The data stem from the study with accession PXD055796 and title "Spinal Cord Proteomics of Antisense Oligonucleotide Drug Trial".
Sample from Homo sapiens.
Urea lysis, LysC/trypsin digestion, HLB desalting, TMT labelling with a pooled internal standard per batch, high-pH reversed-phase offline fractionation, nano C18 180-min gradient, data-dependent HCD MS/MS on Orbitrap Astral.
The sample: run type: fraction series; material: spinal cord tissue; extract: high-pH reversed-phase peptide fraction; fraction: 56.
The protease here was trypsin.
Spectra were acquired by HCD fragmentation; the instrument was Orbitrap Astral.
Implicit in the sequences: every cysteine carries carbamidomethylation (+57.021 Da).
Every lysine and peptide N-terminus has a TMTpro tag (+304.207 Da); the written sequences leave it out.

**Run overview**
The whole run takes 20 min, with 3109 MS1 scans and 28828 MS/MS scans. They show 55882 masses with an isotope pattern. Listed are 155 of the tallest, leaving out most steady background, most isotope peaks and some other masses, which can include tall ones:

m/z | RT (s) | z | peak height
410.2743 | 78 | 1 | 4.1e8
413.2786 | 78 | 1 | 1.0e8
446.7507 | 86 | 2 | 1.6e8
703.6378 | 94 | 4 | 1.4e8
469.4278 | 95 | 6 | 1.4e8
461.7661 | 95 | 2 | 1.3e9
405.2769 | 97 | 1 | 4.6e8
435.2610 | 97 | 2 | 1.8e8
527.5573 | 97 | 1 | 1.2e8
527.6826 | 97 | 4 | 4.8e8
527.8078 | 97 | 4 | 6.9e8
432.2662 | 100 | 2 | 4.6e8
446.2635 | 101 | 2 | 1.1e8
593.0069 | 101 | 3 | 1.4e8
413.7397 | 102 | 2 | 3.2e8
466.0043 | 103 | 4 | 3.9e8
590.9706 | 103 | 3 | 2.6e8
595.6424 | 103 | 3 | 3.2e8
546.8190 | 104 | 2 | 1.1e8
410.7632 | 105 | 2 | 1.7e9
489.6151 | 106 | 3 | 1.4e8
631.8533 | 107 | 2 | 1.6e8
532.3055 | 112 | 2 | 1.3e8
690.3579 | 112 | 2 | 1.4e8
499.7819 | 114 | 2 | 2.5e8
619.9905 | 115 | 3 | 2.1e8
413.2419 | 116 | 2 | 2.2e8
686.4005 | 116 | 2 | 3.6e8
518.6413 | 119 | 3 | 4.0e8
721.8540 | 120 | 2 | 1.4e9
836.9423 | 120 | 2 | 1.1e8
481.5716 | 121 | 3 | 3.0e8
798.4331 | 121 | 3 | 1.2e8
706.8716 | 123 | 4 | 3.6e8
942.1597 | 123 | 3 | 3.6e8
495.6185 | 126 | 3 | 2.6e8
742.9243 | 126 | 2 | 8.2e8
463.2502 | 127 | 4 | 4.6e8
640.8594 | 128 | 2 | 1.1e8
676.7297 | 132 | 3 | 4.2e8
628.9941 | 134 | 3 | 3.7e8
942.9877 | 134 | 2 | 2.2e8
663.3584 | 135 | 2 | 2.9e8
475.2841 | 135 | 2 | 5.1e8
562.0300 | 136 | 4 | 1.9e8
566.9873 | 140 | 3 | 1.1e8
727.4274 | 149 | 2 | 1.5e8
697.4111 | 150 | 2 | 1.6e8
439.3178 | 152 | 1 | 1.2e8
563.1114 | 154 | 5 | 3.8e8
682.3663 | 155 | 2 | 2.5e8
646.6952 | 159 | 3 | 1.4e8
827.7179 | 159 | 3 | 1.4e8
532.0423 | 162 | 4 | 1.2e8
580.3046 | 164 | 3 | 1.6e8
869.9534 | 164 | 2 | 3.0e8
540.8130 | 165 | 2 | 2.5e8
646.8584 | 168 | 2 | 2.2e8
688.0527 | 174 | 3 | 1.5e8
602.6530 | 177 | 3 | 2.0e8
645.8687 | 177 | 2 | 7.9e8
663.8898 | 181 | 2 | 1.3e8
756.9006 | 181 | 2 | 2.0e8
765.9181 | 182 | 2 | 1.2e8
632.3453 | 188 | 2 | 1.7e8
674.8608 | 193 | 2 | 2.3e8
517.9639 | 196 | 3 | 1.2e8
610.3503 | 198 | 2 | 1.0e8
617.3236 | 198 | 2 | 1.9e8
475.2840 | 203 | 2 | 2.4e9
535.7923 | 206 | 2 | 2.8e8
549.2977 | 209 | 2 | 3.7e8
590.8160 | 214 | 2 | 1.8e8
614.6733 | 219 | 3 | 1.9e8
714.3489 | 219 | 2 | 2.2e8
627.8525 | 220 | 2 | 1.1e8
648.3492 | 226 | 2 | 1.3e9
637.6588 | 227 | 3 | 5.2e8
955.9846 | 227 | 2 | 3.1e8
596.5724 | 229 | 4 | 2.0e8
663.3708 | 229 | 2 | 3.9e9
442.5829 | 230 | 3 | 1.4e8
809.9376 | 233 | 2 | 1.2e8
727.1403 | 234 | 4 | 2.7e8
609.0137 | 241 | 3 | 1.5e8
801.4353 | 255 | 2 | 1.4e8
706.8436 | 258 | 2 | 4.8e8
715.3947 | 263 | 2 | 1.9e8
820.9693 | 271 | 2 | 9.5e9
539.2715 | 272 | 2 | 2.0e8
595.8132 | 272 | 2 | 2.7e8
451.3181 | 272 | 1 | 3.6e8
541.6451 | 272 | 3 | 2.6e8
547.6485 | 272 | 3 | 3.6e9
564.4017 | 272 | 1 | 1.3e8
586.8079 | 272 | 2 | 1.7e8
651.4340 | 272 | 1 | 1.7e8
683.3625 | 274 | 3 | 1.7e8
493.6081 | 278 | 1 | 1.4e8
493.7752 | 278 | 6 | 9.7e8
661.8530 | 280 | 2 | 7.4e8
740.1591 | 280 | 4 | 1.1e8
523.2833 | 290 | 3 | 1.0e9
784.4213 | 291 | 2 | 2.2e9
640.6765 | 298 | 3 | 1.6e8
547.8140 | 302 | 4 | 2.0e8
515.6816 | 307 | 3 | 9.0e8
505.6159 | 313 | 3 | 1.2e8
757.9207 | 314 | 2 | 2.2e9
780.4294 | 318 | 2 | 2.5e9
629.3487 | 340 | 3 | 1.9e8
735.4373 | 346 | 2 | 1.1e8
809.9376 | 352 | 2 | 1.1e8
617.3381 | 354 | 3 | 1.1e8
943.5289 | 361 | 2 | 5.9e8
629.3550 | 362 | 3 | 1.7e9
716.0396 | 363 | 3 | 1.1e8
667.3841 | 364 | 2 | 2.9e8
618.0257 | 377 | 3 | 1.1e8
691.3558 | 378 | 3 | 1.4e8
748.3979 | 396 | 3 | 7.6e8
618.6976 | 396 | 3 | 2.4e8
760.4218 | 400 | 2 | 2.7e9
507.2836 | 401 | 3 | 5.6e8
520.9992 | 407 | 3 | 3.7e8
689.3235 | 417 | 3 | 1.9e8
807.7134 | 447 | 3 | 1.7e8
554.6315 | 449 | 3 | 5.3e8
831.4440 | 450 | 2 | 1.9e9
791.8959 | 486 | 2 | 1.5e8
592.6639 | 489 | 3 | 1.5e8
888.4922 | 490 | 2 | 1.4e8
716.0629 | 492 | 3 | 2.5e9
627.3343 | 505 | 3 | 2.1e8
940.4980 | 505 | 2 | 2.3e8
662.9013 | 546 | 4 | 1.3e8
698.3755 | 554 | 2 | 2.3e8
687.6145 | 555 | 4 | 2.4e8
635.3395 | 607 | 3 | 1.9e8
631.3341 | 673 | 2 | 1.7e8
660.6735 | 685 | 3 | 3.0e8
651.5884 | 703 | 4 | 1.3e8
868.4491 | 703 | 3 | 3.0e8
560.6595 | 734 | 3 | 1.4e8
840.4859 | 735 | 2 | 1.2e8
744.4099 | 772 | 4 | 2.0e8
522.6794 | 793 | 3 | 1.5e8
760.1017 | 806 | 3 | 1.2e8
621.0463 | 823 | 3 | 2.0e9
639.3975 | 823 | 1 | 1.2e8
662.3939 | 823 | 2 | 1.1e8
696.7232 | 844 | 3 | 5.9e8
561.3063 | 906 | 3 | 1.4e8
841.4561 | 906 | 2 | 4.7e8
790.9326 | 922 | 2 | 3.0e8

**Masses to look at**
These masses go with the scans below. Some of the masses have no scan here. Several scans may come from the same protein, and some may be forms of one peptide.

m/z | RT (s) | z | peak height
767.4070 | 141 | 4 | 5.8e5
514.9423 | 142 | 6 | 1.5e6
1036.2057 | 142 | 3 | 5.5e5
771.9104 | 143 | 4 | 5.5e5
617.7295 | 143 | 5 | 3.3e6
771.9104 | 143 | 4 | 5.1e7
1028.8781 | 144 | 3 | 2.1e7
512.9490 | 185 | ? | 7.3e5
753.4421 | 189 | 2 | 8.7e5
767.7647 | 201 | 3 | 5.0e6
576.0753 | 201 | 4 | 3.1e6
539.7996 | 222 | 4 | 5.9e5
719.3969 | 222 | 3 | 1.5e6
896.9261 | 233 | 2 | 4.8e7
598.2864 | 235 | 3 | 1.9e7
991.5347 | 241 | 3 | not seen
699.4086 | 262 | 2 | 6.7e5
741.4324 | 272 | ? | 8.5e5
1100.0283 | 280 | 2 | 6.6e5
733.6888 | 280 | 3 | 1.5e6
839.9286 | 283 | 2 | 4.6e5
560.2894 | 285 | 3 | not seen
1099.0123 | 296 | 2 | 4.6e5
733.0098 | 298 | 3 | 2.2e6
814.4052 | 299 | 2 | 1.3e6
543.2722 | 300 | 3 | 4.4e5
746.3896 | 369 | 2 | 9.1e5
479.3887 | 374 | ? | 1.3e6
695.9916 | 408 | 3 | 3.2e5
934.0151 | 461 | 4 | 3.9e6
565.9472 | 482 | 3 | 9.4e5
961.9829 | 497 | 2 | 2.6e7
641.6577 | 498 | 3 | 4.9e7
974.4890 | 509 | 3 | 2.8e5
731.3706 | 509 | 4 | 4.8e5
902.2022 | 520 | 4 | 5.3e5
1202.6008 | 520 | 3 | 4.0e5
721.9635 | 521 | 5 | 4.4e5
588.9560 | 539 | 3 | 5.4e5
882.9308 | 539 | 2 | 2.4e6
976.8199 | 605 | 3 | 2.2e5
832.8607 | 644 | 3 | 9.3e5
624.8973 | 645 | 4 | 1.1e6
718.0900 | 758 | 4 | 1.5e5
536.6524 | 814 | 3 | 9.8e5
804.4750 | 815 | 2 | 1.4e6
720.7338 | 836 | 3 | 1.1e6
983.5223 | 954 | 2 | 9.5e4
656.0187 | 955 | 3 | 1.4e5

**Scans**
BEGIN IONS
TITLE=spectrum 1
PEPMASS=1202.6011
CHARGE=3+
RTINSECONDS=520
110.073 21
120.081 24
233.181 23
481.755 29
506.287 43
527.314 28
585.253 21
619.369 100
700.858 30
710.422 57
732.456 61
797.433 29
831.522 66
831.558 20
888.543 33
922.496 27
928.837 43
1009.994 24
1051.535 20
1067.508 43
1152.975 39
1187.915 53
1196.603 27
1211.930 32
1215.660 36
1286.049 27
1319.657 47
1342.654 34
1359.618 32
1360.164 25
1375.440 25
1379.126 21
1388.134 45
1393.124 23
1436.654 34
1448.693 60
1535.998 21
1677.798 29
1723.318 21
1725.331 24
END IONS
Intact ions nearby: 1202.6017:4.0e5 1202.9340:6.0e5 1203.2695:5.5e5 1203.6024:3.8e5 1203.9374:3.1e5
Annotation: b4 (619.369), b6 (831.522), b5 (732.456), b22²⁺ (1448.693), y3 (710.422), y19²⁺ (1388.134), b3 (506.287), y12²⁺ (1067.508), b10 (1215.660), b20²⁺ (1342.654), b7 (888.543), y18²⁺ (1359.618), y5 (922.496), p-H2O³⁺ (1196.603), y11²⁺ (1009.994), int PDDSAV (585.253), y19-H2O²⁺ (1379.126), y6 (1051.535)
Peptide call: GSGIIVGPDDSAVDMDECKEPDVCK (confidence 0.90)
Source protein: Fibrillin-1 (FBN1, P35555)

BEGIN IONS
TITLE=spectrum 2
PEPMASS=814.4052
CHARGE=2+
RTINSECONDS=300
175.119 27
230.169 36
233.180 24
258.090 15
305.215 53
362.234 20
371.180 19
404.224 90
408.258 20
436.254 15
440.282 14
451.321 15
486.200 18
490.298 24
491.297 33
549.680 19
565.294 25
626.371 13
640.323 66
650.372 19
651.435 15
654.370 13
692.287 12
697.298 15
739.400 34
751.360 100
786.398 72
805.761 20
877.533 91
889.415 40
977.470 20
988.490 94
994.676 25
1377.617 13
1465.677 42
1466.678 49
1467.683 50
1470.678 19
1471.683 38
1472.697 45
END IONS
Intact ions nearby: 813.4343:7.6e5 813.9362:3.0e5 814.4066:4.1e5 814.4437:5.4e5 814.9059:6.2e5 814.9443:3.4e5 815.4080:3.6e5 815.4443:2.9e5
Annotation: y8 (988.490), y3 (404.224), b3 (640.323), whole tag (305.215), y7 (889.415), b4 (739.400), y1 (175.119), int PCLD (486.200), a1 (440.282)
Peptide call: YGDVPCLDQTR (confidence 0.90)
Source protein: Tyrosine-protein phosphatase non-receptor type 9 (PTPN9, P43378)

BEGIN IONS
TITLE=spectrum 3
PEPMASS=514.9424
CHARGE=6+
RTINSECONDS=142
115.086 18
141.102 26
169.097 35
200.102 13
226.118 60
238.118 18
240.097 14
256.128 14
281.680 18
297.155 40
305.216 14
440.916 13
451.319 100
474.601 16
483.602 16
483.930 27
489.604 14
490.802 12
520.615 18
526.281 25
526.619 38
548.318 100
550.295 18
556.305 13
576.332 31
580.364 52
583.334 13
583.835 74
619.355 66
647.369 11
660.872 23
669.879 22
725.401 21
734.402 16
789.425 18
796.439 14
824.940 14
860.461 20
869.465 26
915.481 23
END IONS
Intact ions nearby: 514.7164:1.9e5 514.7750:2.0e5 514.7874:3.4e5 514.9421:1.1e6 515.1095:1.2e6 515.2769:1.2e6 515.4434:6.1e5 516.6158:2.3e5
Annotation: y1 (451.319), b5²⁺ (548.318), b6²⁺ (583.835), b7²⁺ (619.355), int PQ (226.118), y2 (580.364), int APQ (297.155), int AP (169.097), b12²⁺ (869.465), int AP-CO (141.102), y7²⁺ (526.281), b8-H2O²⁺ (660.872), b8²⁺ (669.879), b9-H2O²⁺ (725.401), b12-H2O²⁺ (860.461), y2-H2O²⁺ (281.680), int PAS-H2O (238.118), b10-H2O²⁺ (789.425), b9²⁺ (734.402), y4 (796.439), whole tag (305.216), int PAS (256.128), b11-H2O²⁺ (824.940), int QA (200.102), b4²⁺ (490.802)
Peptide call: KGEGDAATEQAAPQAPASSEEK (confidence 0.99)
Source protein: Neuromodulin (GAP43, P17677)

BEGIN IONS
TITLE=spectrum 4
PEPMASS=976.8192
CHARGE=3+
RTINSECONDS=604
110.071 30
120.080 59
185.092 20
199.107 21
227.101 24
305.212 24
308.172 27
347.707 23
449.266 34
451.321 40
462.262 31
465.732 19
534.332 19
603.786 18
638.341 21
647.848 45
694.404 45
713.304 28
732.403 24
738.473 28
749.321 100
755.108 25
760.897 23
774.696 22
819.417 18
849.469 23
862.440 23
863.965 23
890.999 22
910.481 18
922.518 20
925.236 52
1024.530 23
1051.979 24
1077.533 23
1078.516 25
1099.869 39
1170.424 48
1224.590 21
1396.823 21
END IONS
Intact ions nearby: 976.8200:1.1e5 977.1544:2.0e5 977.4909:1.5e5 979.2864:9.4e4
Annotation: imm(F) (120.080), y3 (694.404), y1 (451.321), b2 (449.266), b4 (732.403), b7 (1077.533), y3²⁺ (347.707), b8 (1224.590), y9-H2O²⁺ (638.341), y5 (922.518)
Peptide call: SGPWESEFGQPELGSNDIQDK (confidence 0.90)
Source protein: Protein prune homolog 2 (PRUNE2, Q8WUY3)

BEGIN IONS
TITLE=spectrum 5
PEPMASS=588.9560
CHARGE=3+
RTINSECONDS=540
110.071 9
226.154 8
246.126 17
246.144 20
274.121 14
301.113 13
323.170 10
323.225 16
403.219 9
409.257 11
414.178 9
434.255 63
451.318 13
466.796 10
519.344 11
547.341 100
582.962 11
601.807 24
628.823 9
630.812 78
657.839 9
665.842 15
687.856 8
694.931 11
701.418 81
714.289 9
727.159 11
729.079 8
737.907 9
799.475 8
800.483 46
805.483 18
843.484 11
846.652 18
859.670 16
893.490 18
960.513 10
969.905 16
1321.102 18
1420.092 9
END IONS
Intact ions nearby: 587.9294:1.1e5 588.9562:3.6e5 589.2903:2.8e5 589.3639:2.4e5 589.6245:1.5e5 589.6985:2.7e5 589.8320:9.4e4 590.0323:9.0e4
Annotation: b2 (547.341), b4 (701.418), b1 (434.255), b5 (800.483), y2 (246.144), int CI-CO (246.126), int CI (274.121), int ENG (301.113), a2 (519.344), b6 (960.513), int PGVC (414.178)
Peptide call: EIPGVCENGVCIN (confidence 0.99)
Source protein: Fibrillin-1 (FBN1, P35555)

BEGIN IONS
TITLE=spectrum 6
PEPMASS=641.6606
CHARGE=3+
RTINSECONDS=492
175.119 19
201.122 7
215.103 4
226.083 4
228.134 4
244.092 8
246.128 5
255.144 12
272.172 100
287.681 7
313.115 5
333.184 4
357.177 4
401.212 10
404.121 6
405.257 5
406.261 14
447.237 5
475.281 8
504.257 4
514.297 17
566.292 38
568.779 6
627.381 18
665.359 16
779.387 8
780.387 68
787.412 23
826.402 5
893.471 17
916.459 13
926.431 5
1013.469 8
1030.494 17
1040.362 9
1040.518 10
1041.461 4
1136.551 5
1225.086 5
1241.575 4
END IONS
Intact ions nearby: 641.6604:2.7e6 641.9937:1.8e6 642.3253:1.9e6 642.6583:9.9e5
Annotation: y2 (272.172), b4 (780.387), b2 (566.292), y6 (787.412), y1 (175.119), y5 (627.381), y4 (514.297), y8 (1030.494), b5 (893.471), b3 (665.359), b1 (406.261), y7 (916.459), y2-NH3 (255.144), y3 (401.212), y8-NH3 (1013.469), int NE (244.092), int NEC (404.121), b7 (1136.551), int VD (215.103), int INE (357.177), y10-NH3 (1241.575), int IN (228.134), int NE-H2O (226.083)
Peptide call: TCVDINECLLEPR (confidence 0.99)
Source protein: Fibrillin-1 (FBN1, P35555)

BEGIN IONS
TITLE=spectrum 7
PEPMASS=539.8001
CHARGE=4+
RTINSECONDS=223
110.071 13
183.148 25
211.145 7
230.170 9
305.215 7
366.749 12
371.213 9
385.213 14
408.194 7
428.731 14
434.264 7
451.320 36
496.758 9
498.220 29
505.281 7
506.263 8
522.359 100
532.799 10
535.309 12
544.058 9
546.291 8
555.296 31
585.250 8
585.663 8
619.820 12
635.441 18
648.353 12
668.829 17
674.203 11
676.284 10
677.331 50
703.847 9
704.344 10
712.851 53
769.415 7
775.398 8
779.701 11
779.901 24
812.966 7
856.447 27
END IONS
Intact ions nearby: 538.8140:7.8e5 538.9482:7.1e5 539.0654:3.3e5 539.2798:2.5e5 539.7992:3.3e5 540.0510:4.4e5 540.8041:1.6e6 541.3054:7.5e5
Annotation: y2 (522.359), b11²⁺ (712.851), b10²⁺ (677.331), y1 (451.320), b8²⁺ (555.296), int PGVED (498.220), b5 (856.447), int PI-CO (183.148), y3 (635.441), b5²⁺ (428.731), b4²⁺ (385.213), imm(H) (110.071), b9²⁺ (619.820), y4²⁺ (366.749), b2 (535.309), b11-H2O²⁺+i (704.344), b11-H2O²⁺ (703.847), b7-H2O²⁺ (496.758), b8-H2O²⁺ (546.291), b4 (769.415), b1 (434.264), whole tag (305.215), int PI (211.145)
Peptide call: ETPHSPGVEDAPIAK (confidence 0.99)
Source protein: LIM domain and actin-binding protein 1 (LIMA1, Q9UHB6)

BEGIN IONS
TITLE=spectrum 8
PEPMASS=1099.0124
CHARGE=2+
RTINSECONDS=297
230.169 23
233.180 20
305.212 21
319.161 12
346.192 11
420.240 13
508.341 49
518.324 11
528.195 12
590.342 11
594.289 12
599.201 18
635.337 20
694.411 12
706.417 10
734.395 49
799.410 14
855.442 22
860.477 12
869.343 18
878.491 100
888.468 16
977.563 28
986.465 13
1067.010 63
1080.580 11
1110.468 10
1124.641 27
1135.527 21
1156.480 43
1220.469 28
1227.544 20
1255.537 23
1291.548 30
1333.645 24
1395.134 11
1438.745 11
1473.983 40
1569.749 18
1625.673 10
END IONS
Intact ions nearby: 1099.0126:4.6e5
Annotation: y6 (878.491), p-CH4SO²⁺ (1067.010), y2 (508.341), b7-CH4SO (1156.480), b7 (1220.469), y7 (977.563), y8 (1124.641), b8-CH4SO (1255.537), whole tag (305.212), b4 (869.343), b2 (594.289), y6-H2O (860.477), y4 (694.411)
Peptide call: CECDM[+15.9949]GFVPSADGK (confidence 0.99)
Source protein: Fibrillin-1 (FBN1, P35555)

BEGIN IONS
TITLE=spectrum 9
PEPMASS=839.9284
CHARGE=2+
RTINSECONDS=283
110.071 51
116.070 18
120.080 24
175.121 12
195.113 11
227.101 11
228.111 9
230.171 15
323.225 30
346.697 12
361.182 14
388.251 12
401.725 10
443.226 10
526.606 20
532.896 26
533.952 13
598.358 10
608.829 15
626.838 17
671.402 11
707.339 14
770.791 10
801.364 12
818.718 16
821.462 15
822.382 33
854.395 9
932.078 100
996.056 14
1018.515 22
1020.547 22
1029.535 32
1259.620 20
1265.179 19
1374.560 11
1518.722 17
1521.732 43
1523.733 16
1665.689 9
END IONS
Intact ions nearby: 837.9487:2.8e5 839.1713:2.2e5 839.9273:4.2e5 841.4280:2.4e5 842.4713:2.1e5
Annotation: b5 (822.382), y6 (1029.535), y3 (671.402)
Peptide call: TEDGDWYGK (confidence 0.90)
Source protein: Schlafen family member 5 (SLFN5, Q08AF3) (or a close relative)

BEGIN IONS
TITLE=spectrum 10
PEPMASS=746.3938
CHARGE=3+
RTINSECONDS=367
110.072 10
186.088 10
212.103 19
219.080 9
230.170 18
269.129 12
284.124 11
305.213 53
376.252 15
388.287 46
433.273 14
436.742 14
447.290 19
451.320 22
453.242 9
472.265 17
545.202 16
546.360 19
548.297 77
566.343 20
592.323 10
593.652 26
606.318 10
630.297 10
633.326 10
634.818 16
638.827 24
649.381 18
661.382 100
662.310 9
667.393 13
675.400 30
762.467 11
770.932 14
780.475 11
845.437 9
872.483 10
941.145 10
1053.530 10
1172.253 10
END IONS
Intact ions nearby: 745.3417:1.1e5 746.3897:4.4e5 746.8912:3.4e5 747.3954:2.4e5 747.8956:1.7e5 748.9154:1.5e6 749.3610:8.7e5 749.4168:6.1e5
Annotation: none
Peptide call: unidentified

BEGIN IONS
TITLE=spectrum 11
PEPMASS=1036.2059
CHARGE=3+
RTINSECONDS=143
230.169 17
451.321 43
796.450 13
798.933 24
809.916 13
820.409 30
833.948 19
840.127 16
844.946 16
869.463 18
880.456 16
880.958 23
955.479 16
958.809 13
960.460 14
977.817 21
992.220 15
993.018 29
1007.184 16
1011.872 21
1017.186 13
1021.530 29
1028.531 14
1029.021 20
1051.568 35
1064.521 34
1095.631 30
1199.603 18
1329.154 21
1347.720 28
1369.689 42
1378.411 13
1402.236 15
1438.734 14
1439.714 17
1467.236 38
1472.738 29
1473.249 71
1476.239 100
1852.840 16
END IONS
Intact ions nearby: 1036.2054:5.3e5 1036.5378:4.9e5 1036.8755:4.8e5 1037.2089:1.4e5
Annotation: y1 (451.321), y7 (1051.568), b5 (1095.631), b14²⁺ (993.018), b9-NH3 (1472.738), y10 (1347.720), b12²⁺+i (880.958), b19²⁺ (1199.603), b12²⁺ (880.456), b11²⁺ (844.946), b15²⁺ (1028.531), y4 (796.450)
Peptide call: KGEGDAATEQAAPQAPASSEEK plus a sodium ion in place of a proton (+21.982 Da), site not determined (confidence 0.40)
Source protein: Neuromodulin (GAP43, P17677), if the peptide is right

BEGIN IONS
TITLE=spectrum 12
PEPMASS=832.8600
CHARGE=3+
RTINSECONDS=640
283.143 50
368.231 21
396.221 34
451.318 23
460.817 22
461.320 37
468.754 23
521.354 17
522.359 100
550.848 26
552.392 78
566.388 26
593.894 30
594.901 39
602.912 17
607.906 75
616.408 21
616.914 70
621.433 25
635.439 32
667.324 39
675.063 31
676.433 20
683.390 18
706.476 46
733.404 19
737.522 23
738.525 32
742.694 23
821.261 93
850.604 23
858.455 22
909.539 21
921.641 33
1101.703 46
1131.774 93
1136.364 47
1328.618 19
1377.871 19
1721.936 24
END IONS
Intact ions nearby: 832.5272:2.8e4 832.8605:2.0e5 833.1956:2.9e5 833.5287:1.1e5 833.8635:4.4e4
Annotation: y2 (522.359), b5 (1131.774), b6-H2O²⁺ (607.906), b6²⁺ (616.914), y8 (1101.703), y4 (706.476), b3²⁺ (461.320), int PQGL (396.221), b3 (921.641), y3 (635.439), b5²⁺ (566.388), b1 (737.522), y1 (451.318), b2 (850.604), b7-H2O (1377.871)
Peptide call: KLAPITYPQGLALAK (confidence 0.99)
Source protein: Ras-related C3 botulinum toxin substrate 2 (RAC2, P15153)

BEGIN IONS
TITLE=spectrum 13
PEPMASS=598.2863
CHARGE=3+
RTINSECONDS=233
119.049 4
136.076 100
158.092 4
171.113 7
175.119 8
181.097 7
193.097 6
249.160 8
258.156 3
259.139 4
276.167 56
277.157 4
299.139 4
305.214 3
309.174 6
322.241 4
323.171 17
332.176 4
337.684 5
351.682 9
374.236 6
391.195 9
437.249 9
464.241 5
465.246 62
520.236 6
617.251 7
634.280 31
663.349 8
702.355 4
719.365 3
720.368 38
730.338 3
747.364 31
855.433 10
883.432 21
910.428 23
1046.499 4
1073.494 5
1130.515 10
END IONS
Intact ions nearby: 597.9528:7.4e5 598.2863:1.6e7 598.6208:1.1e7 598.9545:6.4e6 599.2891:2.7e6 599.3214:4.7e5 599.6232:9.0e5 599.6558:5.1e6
Annotation: imm(Y) (136.076), b1 (465.246), y2 (276.167), b4 (720.368), y6 (747.364), y5 (634.280), y7 (910.428), b5 (883.432), a5 (855.433), y9 (1130.515), a1 (437.249), y3 (391.195), y1 (175.119), int YL-CO (249.160), b3 (663.349), y5-NH3 (617.251), y4 (520.236), y8 (1073.494), b6 (1046.499), b4-H2O (702.355), y2-NH3 (259.139), y1-NH3 (158.092), int YL (277.157), y2-H2O (258.156), whole tag (305.214), y6-NH3 (730.338)
Peptide call: CPTGYYLNEDTR (confidence 0.99)
Source protein: Fibrillin-1 (FBN1, P35555)

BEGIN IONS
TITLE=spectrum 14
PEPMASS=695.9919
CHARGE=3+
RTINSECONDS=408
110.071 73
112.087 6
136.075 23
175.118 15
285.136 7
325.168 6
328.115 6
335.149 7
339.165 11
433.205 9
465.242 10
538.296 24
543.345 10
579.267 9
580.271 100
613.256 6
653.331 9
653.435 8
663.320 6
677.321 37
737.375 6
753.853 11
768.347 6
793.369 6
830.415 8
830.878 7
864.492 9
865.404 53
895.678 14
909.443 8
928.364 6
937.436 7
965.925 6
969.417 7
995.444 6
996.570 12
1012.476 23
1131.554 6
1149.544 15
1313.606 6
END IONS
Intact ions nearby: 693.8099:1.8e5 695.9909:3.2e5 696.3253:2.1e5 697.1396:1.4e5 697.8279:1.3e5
Annotation: b2 (580.271), imm(H) (110.071), y7 (865.404), b3 (677.321), y4 (538.296), y8 (1012.476), imm(Y) (136.075), y9 (1149.544), y1 (175.118), y12²⁺ (753.853), b1 (465.242), y5 (653.331), y7²⁺ (433.205), a5 (909.443), b5 (937.436), int HF (285.136), imm(R-NH3) (112.087), int PDD (328.115), y6 (768.347), y8-NH3 (995.444)
Peptide call: CDPPYHFPDDLSYR (confidence 0.99)
Source protein: Contactin-1 (CNTN1, Q12860)

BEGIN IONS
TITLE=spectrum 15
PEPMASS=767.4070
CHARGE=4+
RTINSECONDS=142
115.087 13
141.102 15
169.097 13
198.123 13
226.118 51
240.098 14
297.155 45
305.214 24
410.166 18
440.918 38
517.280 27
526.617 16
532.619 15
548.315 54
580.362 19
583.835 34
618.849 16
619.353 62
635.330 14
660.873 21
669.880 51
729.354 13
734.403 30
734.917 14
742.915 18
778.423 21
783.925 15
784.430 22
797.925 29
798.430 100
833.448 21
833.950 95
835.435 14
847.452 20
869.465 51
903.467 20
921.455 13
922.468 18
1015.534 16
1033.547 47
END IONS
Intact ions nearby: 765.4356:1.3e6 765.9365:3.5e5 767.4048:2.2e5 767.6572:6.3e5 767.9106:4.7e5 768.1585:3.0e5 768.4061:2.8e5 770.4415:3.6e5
Against scan 3, this peptide measures about 18.01 Da lighter. The peaks in common include that scan's b5²⁺, b6²⁺, b7²⁺, b8²⁺, b9²⁺, b12²⁺ and y2. Shifted by that mass, divided by the ion's charge: scan 3's y4 to 778.423, y7²⁺ to 517.280.
Annotation: b10²⁺ (798.430), b11²⁺ (833.950), b7²⁺ (619.353), b5²⁺ (548.315), b12²⁺ (869.465), int PQ (226.118), b8²⁺ (669.880), y7 (1033.547), int APQ (297.155), b6²⁺ (583.835), b9²⁺ (734.403), y7²⁺ (517.280), whole tag (305.214), b8-H2O²⁺ (660.873), y4 (778.423), y5-H2O (847.452), y2 (580.362), y7-H2O (1015.534), int AP-CO (141.102), int PQ-CO (198.123), int AP (169.097)
Peptide call: KGEGDAATEQAAPQAPASS[-18.0106]EEK (confidence 0.50); KGEGDAATEQAAPQAPASSE[-18.0106]EK (confidence 0.35)
The site of the modification is ambiguous.
Source protein: Neuromodulin (GAP43, P17677)

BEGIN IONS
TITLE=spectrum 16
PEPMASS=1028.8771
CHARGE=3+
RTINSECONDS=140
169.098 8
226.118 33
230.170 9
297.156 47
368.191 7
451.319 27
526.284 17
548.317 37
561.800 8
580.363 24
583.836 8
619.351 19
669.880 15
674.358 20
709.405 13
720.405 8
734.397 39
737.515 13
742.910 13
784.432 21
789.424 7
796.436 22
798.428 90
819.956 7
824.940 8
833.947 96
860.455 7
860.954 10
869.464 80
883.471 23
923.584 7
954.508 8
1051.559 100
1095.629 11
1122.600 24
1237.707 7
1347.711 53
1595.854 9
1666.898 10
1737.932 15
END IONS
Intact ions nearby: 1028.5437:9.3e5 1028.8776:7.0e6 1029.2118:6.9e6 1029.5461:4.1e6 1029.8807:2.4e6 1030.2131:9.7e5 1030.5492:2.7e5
Same neutral mass as scan 3, in a different charge state and at about the same time. Recurring here: scan 3's b7²⁺, b8²⁺, b9²⁺, b12²⁺, y1, y2, y4 and y7²⁺.
Annotation: y7 (1051.559), b11²⁺ (833.947), b10²⁺ (798.428), b12²⁺ (869.464), y10 (1347.711), int APQ (297.156), b9²⁺ (734.397), b5²⁺ (548.317), int PQ (226.118), y1 (451.319), y2 (580.363), y8 (1122.600), y5 (883.471), y4 (796.436), y10²⁺ (674.358), b7²⁺ (619.351), y7²⁺ (526.284), b8²⁺ (669.880), b12 (1737.932), y3 (709.405), b1 (737.515), b5 (1095.629), b12-NH3²⁺ (860.954), b11 (1666.898), b10 (1595.854), b6²⁺ (583.836), b11-H2O²⁺ (824.940), int AP (169.098), y8²⁺ (561.800), y6 (954.508), b10-H2O²⁺ (789.424), b12-H2O²⁺ (860.455), b7 (1237.707), b3 (923.584), int QAAP (368.191)
Peptide call: KGEGDAATEQAAPQAPASSEEK (confidence 0.99)
Source protein: Neuromodulin (GAP43, P17677)

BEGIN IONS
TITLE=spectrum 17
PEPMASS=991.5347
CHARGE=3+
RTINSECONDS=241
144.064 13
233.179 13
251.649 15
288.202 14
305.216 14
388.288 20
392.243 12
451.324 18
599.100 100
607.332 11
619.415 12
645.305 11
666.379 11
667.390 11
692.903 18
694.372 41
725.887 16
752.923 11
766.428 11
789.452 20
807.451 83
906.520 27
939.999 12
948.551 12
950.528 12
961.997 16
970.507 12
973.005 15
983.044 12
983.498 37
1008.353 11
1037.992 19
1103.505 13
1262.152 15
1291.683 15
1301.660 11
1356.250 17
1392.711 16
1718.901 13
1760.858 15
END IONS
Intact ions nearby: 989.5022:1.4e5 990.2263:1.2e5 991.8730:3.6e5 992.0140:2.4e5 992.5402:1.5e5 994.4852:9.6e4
Annotation: b5 (807.451), b4 (694.372), b6 (906.520), b5-H2O (789.452), y1 (451.324), whole tag (305.216), b1 (392.243), b3 (607.332), y4 (766.428)
Peptide call: SQSSIVPEEEQAANKGEEK (confidence 0.90)
Source protein: SWI/SNF-related matrix-associated actin-dependent regulator of chromatin subfamily E member 1 (SMARCE1, Q969G3)

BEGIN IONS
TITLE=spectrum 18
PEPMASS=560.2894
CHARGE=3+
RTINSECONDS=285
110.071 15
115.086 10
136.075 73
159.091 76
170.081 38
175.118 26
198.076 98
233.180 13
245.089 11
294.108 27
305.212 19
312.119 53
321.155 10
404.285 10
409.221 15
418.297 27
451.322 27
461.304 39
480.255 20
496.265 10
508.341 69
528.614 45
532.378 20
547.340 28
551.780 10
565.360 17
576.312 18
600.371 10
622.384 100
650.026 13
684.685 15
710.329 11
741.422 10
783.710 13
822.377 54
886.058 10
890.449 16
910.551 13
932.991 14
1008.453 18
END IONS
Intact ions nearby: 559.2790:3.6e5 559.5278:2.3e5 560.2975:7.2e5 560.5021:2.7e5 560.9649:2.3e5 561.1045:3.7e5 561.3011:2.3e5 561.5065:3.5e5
Annotation: imm(W) (159.091), imm(Y) (136.075), y2 (508.341), b5 (822.377), y1 (451.322), whole tag (305.212), b6 (1008.453)
Peptide call: TEDGDWYGK (confidence 0.98)
Source protein: Schlafen family member 5 (SLFN5, Q08AF3) (or a close relative)

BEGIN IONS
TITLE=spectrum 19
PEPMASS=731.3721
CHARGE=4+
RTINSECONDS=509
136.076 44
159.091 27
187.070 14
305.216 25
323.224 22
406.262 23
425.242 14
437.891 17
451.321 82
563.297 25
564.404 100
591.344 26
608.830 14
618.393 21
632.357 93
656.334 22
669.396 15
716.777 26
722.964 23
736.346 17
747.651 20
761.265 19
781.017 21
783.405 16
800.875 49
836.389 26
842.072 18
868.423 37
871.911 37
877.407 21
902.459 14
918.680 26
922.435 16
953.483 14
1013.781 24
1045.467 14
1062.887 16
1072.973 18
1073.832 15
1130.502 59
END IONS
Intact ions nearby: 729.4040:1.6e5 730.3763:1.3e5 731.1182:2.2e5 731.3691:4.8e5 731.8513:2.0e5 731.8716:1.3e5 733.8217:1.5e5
Annotation: y2 (564.404), y1 (451.321), b10²⁺ (800.875), imm(Y) (136.076), b12²⁺ (871.911), imm(W) (159.091), b11²⁺ (836.389), b7²⁺ (563.297), whole tag (305.216), b8²⁺ (656.334), b16²⁺ (1072.973), b9²⁺ (736.346), b13²⁺ (922.435)
Peptide call: REDSGLYWCEAATEDGNVLK selected as M+1 (confidence 0.95)
Source protein: High affinity immunoglobulin gamma Fc receptor I (FCGR1A, P12314)

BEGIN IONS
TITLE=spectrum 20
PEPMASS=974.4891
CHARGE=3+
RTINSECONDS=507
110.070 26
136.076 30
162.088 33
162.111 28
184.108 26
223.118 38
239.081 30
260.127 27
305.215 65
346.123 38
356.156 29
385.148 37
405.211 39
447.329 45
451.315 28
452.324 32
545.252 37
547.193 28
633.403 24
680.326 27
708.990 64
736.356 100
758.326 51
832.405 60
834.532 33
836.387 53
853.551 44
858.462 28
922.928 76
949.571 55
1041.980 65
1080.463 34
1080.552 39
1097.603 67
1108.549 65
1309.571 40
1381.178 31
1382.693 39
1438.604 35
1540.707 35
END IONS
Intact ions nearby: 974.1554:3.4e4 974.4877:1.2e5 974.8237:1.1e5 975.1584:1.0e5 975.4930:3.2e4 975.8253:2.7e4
Annotation: b9²⁺ (736.356), b7-NH3 (1108.549), whole tag (305.215), b5-NH3 (832.405), y6 (949.571), b11²⁺ (836.387), int TED (346.123), y5 (834.532), imm(Y) (136.076), y1 (451.315), int WCEA (547.193)
Peptide call: REDSGLYWCEAATEDGNVLK (confidence 0.90)
Source protein: High affinity immunoglobulin gamma Fc receptor I (FCGR1A, P12314)

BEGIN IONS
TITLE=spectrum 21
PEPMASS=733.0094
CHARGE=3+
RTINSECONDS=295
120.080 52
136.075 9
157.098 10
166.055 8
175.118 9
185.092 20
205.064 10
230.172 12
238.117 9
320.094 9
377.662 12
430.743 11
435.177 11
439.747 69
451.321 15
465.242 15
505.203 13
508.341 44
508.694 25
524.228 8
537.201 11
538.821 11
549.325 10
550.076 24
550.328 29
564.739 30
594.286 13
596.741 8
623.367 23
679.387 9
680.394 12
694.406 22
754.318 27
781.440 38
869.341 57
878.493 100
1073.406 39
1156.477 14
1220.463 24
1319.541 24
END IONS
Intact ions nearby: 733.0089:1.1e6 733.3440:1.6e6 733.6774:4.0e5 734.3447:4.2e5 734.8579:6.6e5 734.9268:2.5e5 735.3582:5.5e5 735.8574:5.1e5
The same neutral mass as scan 8, in a different charge state and at about the same time. Shared peaks include scan 8's b2, b4, b7, y2, y4 and y6.
Annotation: y6 (878.493), y6²⁺ (439.747), b4 (869.341), imm(F) (120.080), y2 (508.341), b6 (1073.406), y5 (781.440), b3 (754.318), b7 (1220.463), b8 (1319.541), y3 (623.367), y4 (694.406), int PS (185.092), b1 (465.242), y1 (451.321), b7-CH4SO (1156.477), b2 (594.286), y6-H2O²⁺ (430.743), int PS-CO (157.098), int M[+15.9949]G (205.064), int DM[+15.9949]G (320.094)
Peptide call: CECDM[+15.9949]GFVPSADGK (confidence 0.99)
Source protein: Fibrillin-1 (FBN1, P35555)

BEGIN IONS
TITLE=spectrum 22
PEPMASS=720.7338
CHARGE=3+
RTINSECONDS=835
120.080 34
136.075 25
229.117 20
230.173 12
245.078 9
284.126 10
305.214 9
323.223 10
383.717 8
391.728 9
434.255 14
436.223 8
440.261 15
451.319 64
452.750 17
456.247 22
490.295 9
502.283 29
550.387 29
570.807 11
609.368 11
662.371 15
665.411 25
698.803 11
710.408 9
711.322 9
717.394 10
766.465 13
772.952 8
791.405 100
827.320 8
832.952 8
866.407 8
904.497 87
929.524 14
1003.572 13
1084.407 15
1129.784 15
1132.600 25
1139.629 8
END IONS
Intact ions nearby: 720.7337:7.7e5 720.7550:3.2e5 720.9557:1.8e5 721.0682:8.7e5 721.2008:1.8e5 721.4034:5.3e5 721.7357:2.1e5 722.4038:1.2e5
Annotation: b4 (791.405), b5 (904.497), y1 (451.319), y2 (550.387), imm(Y) (136.075), b7 (1132.600), y3 (665.411), int ID (229.117), b3 (662.371), y5 (929.524), b1 (434.255), b6 (1003.572), y4 (766.465), y7-NH3²⁺ (570.807), int DE (245.078), whole tag (305.214), y7-H2O (1139.629)
Peptide call: EIDELVEVYTDVK (confidence 0.99)
Source protein: Deoxyribonuclease gamma (DNASE1L3, Q13609)

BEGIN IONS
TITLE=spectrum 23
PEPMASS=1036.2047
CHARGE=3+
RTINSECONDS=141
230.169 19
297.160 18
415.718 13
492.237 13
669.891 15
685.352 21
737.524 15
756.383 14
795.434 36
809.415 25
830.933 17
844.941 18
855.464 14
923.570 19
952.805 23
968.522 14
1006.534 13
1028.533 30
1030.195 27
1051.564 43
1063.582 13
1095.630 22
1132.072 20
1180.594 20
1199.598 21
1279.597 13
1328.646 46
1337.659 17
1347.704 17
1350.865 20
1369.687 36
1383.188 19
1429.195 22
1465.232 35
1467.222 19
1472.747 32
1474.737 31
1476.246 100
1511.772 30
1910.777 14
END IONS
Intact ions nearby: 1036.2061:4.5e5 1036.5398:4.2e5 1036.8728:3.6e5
Annotation: b21²⁺ (1328.646), y7 (1051.564), b9-NH3 (1472.747), b15²⁺ (1028.533), p-H2O³⁺ (1030.195), b10²⁺ (809.415), b5 (1095.630), b19²⁺ (1199.598), b3 (923.570), b11²⁺ (844.941), y10 (1347.704), b1 (737.524), b8²⁺ (669.891)
Peptide call: KGEGDAATEQAAPQAPASSEEK, carrying a sodium ion in place of a proton (+21.982 Da) at an undetermined site (confidence 0.40)
Source protein: Neuromodulin (GAP43, P17677), if the peptide is right

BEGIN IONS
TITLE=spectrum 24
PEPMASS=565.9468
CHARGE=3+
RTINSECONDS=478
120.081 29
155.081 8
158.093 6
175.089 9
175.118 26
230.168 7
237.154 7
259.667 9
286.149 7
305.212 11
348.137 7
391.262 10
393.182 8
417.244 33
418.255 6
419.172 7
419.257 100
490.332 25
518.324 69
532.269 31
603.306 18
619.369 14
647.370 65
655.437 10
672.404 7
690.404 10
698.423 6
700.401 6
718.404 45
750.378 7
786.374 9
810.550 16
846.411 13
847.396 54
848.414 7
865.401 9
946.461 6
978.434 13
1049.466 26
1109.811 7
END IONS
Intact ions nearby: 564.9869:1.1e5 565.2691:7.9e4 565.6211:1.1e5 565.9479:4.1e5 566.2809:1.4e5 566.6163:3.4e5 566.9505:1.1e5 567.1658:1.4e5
Annotation: b1 (419.257), b2 (518.324), b3 (647.370), y7 (847.396), b4 (718.404), y3 (417.244), y4 (532.269), imm(F) (120.081), y1 (175.118), y9 (1049.466), a2 (490.332), y5 (603.306), a3 (619.369), y8 (978.434), whole tag (305.212), a1 (391.262), a4 (690.404), y2-H2O (286.149), y6 (750.378), p²⁺ (848.414), b4-H2O (700.401), b6 (946.461), y1-NH3 (158.093)
Peptide call: NVEAMN[-17.0265]FADIER (confidence 0.75)
Source protein: Dihydrolipoyllysine-residue succinyltransferase component of 2-oxoglutarate dehydrogenase complex, mitochondrial (DLST, P36957), if the peptide is right

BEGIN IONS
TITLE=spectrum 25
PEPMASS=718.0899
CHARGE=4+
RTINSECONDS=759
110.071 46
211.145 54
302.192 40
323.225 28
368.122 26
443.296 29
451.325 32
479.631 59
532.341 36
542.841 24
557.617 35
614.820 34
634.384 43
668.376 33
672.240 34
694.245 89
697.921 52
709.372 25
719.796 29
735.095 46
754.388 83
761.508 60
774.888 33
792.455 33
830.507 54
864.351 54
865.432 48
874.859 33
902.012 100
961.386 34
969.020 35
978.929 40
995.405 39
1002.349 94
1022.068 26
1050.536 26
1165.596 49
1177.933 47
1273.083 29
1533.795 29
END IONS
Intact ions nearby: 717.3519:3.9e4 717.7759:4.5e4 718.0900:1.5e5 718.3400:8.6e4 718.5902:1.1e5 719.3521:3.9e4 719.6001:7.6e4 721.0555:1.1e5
Annotation: y5 (694.245), b7 (830.507), y7 (864.351), b3 (532.341)
Peptide call: GAVAGGLIQDLDNCSVMAVDCEDR (confidence 0.60)
Source protein: DCC-interacting protein 13-beta (APPL2, Q8NEU8), if the peptide is right

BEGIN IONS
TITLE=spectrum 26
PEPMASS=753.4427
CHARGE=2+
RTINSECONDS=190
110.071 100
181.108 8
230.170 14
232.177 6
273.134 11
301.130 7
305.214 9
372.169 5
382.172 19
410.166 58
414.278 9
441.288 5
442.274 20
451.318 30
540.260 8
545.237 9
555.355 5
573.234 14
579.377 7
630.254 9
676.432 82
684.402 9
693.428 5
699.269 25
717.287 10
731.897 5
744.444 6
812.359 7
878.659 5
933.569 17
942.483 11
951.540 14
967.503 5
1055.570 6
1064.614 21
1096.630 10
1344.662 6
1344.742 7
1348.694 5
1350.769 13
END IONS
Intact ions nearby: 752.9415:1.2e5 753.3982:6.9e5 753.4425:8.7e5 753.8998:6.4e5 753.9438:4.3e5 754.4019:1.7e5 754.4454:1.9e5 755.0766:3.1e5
Annotation: imm(H) (110.071), y1 (451.318), y6 (1064.614), b1 (442.274), y5 (951.540), b5 (942.483), whole tag (305.214), b3 (684.402), a1 (414.278), b6 (1055.570), p-H2O²⁺ (744.444), b2 (555.355)
Peptide call: HLEEELK (confidence 0.85); HLEEEIK (confidence 0.05)
Mass alone cannot separate the I and L versions.
Source protein: High affinity immunoglobulin gamma Fc receptor I (FCGR1A, P12314) (or a close relative)

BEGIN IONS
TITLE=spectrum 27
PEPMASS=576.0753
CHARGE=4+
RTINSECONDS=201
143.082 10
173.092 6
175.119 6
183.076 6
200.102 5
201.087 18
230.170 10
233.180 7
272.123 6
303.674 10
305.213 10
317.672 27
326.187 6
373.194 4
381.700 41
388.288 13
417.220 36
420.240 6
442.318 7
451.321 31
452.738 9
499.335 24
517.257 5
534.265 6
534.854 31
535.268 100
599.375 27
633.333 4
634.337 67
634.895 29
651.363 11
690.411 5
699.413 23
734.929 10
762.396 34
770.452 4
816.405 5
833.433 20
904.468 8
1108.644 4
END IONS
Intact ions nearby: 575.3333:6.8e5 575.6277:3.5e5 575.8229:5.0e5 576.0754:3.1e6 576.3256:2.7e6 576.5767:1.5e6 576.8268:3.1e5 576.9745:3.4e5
Annotation: b2 (535.268), b3 (634.337), b4 (762.396), y4²⁺ (534.854), y1 (451.321), y6²⁺ (634.895), y5²⁺ (599.375), y3²⁺ (499.335), y7²⁺ (699.413), b5 (833.433), int AE (201.087), whole tag (305.213), int AA (143.082), y8²⁺ (734.929), b6 (904.468), y2²⁺ (442.318), int AAE (272.123), b1 (420.240), int AE-H2O (183.076), int AE-CO (173.092), y7-H2O²⁺ (690.411), int QA (200.102), b5-NH3 (816.405), b2-H2O (517.257), y9²⁺ (770.452)
Peptide call: DDVQAAEAEANKK (confidence 0.99)
Source protein: Neuromodulin (GAP43, P17677)

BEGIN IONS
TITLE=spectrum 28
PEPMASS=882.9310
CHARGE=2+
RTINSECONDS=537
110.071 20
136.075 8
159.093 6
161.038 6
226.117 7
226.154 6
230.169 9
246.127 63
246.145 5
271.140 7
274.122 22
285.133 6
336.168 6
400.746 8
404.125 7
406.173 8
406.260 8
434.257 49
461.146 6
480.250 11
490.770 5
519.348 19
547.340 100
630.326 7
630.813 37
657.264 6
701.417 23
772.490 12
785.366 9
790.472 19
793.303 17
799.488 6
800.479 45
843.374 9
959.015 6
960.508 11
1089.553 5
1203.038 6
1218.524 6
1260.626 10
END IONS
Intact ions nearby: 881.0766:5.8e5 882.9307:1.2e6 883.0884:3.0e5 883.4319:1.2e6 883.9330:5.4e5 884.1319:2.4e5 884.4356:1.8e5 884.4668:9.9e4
Same neutral mass as scan 5, in a different charge state and at about the same time. Recurring here: scan 5's b1, b2, b4, b5, b6 and y2.
Annotation: b2 (547.340), int CI-CO (246.127), b1 (434.257), b5 (800.479), b4 (701.417), int CI (274.122), a2 (519.348), a5 (772.490), b6 (960.508), b9 (1260.626), y3 (406.173), a1 (406.260), int CEN (404.125), int NGV (271.140), int PGVCEN (657.264), int CENG (461.146), y11 (1218.524), b7 (1089.553), y2 (246.145)
Peptide call: EIPGVCENGVCIN (confidence 0.99)
Source protein: Fibrillin-1 (FBN1, P35555)

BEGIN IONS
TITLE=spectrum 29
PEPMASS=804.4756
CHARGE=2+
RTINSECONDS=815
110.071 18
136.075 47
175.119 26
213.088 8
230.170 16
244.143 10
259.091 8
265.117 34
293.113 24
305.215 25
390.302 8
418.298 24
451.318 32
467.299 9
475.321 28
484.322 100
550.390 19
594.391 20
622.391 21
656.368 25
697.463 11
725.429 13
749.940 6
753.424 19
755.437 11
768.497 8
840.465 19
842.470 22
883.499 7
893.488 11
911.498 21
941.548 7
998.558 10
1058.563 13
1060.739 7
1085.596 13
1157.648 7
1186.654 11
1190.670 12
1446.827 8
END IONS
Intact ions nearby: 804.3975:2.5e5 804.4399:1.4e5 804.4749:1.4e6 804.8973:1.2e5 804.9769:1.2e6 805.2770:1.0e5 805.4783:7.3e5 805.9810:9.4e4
Annotation: y1 (451.318), b2 (475.321), whole tag (305.215), b1 (418.298), b3 (622.391), b6 (911.498), a3 (594.391), y2 (550.390), b4 (753.424), b5 (840.465), b7 (1058.563), y8 (1190.670), y3 (697.463), b6-H2O (893.488), a1 (390.302), y4 (768.497), b8 (1157.648)
Peptide call: LGFMSAFVK (confidence 0.99)
Source protein: Dihydrolipoyllysine-residue succinyltransferase component of 2-oxoglutarate dehydrogenase complex, mitochondrial (DLST, P36957)

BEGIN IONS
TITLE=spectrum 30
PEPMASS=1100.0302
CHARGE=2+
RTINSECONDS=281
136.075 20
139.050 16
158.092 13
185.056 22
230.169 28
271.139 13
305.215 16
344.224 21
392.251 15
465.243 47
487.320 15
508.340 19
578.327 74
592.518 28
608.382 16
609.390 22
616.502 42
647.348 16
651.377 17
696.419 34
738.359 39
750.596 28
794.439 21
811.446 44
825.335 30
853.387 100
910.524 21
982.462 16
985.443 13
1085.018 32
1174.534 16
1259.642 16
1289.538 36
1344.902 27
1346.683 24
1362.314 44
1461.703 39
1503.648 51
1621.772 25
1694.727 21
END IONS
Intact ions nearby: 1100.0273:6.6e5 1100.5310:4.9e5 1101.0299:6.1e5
Annotation: b4 (853.387), b2 (578.327), b10 (1503.648), b1 (465.243), y5 (811.446), b3 (738.359), y11 (1461.703), b8 (1289.538), y4 (696.419), y10 (1346.683), y3 (609.390), y6 (910.524), imm(Y) (136.075), y2 (508.340), y9 (1259.642), whole tag (305.215)
Peptide call: CICN[+0.9840]SGYEVDSTGK (confidence 0.99)
Source protein: Fibrillin-1 (FBN1, P35555)

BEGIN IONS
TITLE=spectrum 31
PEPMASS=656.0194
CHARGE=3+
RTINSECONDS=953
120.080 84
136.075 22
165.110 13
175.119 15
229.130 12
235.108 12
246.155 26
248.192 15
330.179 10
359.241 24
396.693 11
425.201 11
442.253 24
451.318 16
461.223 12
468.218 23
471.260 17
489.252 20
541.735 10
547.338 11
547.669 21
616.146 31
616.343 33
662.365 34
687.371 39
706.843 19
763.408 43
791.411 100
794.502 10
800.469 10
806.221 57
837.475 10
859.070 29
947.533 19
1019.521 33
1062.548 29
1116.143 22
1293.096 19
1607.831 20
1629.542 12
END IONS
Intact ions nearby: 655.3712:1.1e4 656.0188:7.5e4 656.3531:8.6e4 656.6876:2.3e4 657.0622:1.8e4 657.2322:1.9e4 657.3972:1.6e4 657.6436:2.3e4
Annotation: b4 (791.411), imm(F) (120.080), y6 (687.371), b3 (662.365), y5 (616.343), b6 (1019.521), y9 (1062.548), y2 (246.155), y3 (359.241), b11 (1607.831), y8 (947.533), y4-NH3 (471.260), y1 (175.119), y2-NH3 (229.130), b2 (547.338), y7 (800.469)
Peptide call: LEDEIDFLAQELAR (confidence 0.99)
Source protein: Neural proliferation differentiation and control protein 1 (NPDC1, Q9NQX5)

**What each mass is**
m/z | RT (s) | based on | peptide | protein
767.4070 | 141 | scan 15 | KGEGDAATEQAAPQAPASS[-18.0106]EEK (site uncertain) | GAP43
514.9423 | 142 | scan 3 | KGEGDAATEQAAPQAPASSEEK | GAP43
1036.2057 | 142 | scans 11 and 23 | KGEGDAATEQAAPQAPASSEEK and a sodium ion in place of a proton (+21.982 Da), position not fixed by the fragments (only a guess) | GAP43, if the peptide is right
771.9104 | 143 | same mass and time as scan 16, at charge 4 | KGEGDAATEQAAPQAPASSEEK | GAP43
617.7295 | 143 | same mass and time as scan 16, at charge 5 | KGEGDAATEQAAPQAPASSEEK | GAP43
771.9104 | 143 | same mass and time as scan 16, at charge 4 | KGEGDAATEQAAPQAPASSEEK | GAP43
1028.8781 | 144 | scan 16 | KGEGDAATEQAAPQAPASSEEK | GAP43
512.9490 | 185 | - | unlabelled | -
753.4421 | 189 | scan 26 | HLEEELK | FCGR1A (or a close relative)
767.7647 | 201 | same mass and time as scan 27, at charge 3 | DDVQAAEAEANKK | GAP43
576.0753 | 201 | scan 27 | DDVQAAEAEANKK | GAP43
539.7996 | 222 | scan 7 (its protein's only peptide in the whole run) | ETPHSPGVEDAPIAK | LIMA1 (rests on one peptide)
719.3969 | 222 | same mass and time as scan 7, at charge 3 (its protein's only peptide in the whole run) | ETPHSPGVEDAPIAK | LIMA1 (rests on one peptide)
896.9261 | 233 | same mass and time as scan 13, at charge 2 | CPTGYYLNEDTR | FBN1
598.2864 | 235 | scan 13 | CPTGYYLNEDTR | FBN1
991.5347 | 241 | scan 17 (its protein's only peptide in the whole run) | SQSSIVPEEEQAANKGEEK | SMARCE1 (rests on one peptide)
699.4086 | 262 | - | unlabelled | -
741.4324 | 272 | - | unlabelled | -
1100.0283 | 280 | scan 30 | CICN[+0.9840]SGYEVDSTGK | FBN1
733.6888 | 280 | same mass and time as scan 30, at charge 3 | CICN[+0.9840]SGYEVDSTGK | FBN1
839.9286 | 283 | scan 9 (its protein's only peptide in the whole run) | TEDGDWYGK | SLFN5 (or a close relative) (rests on one peptide)
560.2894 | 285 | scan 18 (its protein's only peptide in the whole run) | TEDGDWYGK | SLFN5 (or a close relative) (rests on one peptide)
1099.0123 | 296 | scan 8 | CECDM[+15.9949]GFVPSADGK | FBN1
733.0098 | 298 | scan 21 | CECDM[+15.9949]GFVPSADGK | FBN1
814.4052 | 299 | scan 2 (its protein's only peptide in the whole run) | YGDVPCLDQTR | PTPN9 (rests on one peptide)
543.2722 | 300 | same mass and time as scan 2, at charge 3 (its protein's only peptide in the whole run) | YGDVPCLDQTR | PTPN9 (rests on one peptide)
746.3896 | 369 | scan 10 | unlabelled | -
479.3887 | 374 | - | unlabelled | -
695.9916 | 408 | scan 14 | CDPPYHFPDDLSYR | CNTN1
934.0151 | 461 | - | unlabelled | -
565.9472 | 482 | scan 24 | NVEAMN[-17.0265]FADIER (uncertain) | DLST, if the peptide is right
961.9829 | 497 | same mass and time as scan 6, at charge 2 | TCVDINECLLEPR | FBN1
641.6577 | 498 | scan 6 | TCVDINECLLEPR | FBN1
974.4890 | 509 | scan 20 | REDSGLYWCEAATEDGNVLK | FCGR1A
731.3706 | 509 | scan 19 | REDSGLYWCEAATEDGNVLK selected as M+1 | FCGR1A
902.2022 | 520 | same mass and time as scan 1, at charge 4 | GSGIIVGPDDSAVDMDECKEPDVCK | FBN1
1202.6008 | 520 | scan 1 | GSGIIVGPDDSAVDMDECKEPDVCK | FBN1
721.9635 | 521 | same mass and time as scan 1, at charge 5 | GSGIIVGPDDSAVDMDECKEPDVCK | FBN1
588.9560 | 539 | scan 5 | EIPGVCENGVCIN | FBN1
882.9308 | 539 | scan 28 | EIPGVCENGVCIN | FBN1
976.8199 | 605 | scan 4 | SGPWESEFGQPELGSNDIQDK | PRUNE2
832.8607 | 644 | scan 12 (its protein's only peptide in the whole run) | KLAPITYPQGLALAK | RAC2 (rests on one peptide)
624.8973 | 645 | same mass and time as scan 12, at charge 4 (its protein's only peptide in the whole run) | KLAPITYPQGLALAK | RAC2 (rests on one peptide)
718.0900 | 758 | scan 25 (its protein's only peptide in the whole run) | GAVAGGLIQDLDNCSVMAVDCEDR (uncertain) | APPL2, if the peptide is right (rests on one peptide)
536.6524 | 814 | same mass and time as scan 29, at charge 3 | LGFMSAFVK | DLST
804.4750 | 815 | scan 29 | LGFMSAFVK | DLST
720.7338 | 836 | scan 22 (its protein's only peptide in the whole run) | EIDELVEVYTDVK | DNASE1L3 (rests on one peptide)
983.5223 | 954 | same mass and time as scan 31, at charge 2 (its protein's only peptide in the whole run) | LEDEIDFLAQELAR | NPDC1 (rests on one peptide)
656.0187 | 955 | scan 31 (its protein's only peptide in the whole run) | LEDEIDFLAQELAR | NPDC1 (rests on one peptide)

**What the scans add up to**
- Scans 1, 5, 6, 8, 13, 21, 28 and 30: 6 peptides of Fibrillin-1 (FBN1, P35555). These scans cover residues 748-761, 1429-1442, 1633-1644, 1772-1784, 1970-1982 and 2114-2138 of its 2871 residues.
- Scans 3, 15, 16 and 27: 2 peptides of Neuromodulin (GAP43, P17677). These scans cover residues 57-69 and 113-134 of its 238 residues. Scans 11 and 23 may belong here too.
- Scans 19, 20 and 26: 2 peptides of High affinity immunoglobulin gamma Fc receptor I (FCGR1A, P12314). These scans cover residues 252-271 and 346-352 of its 374 residues. 1 of the peptides could also come from a close relative.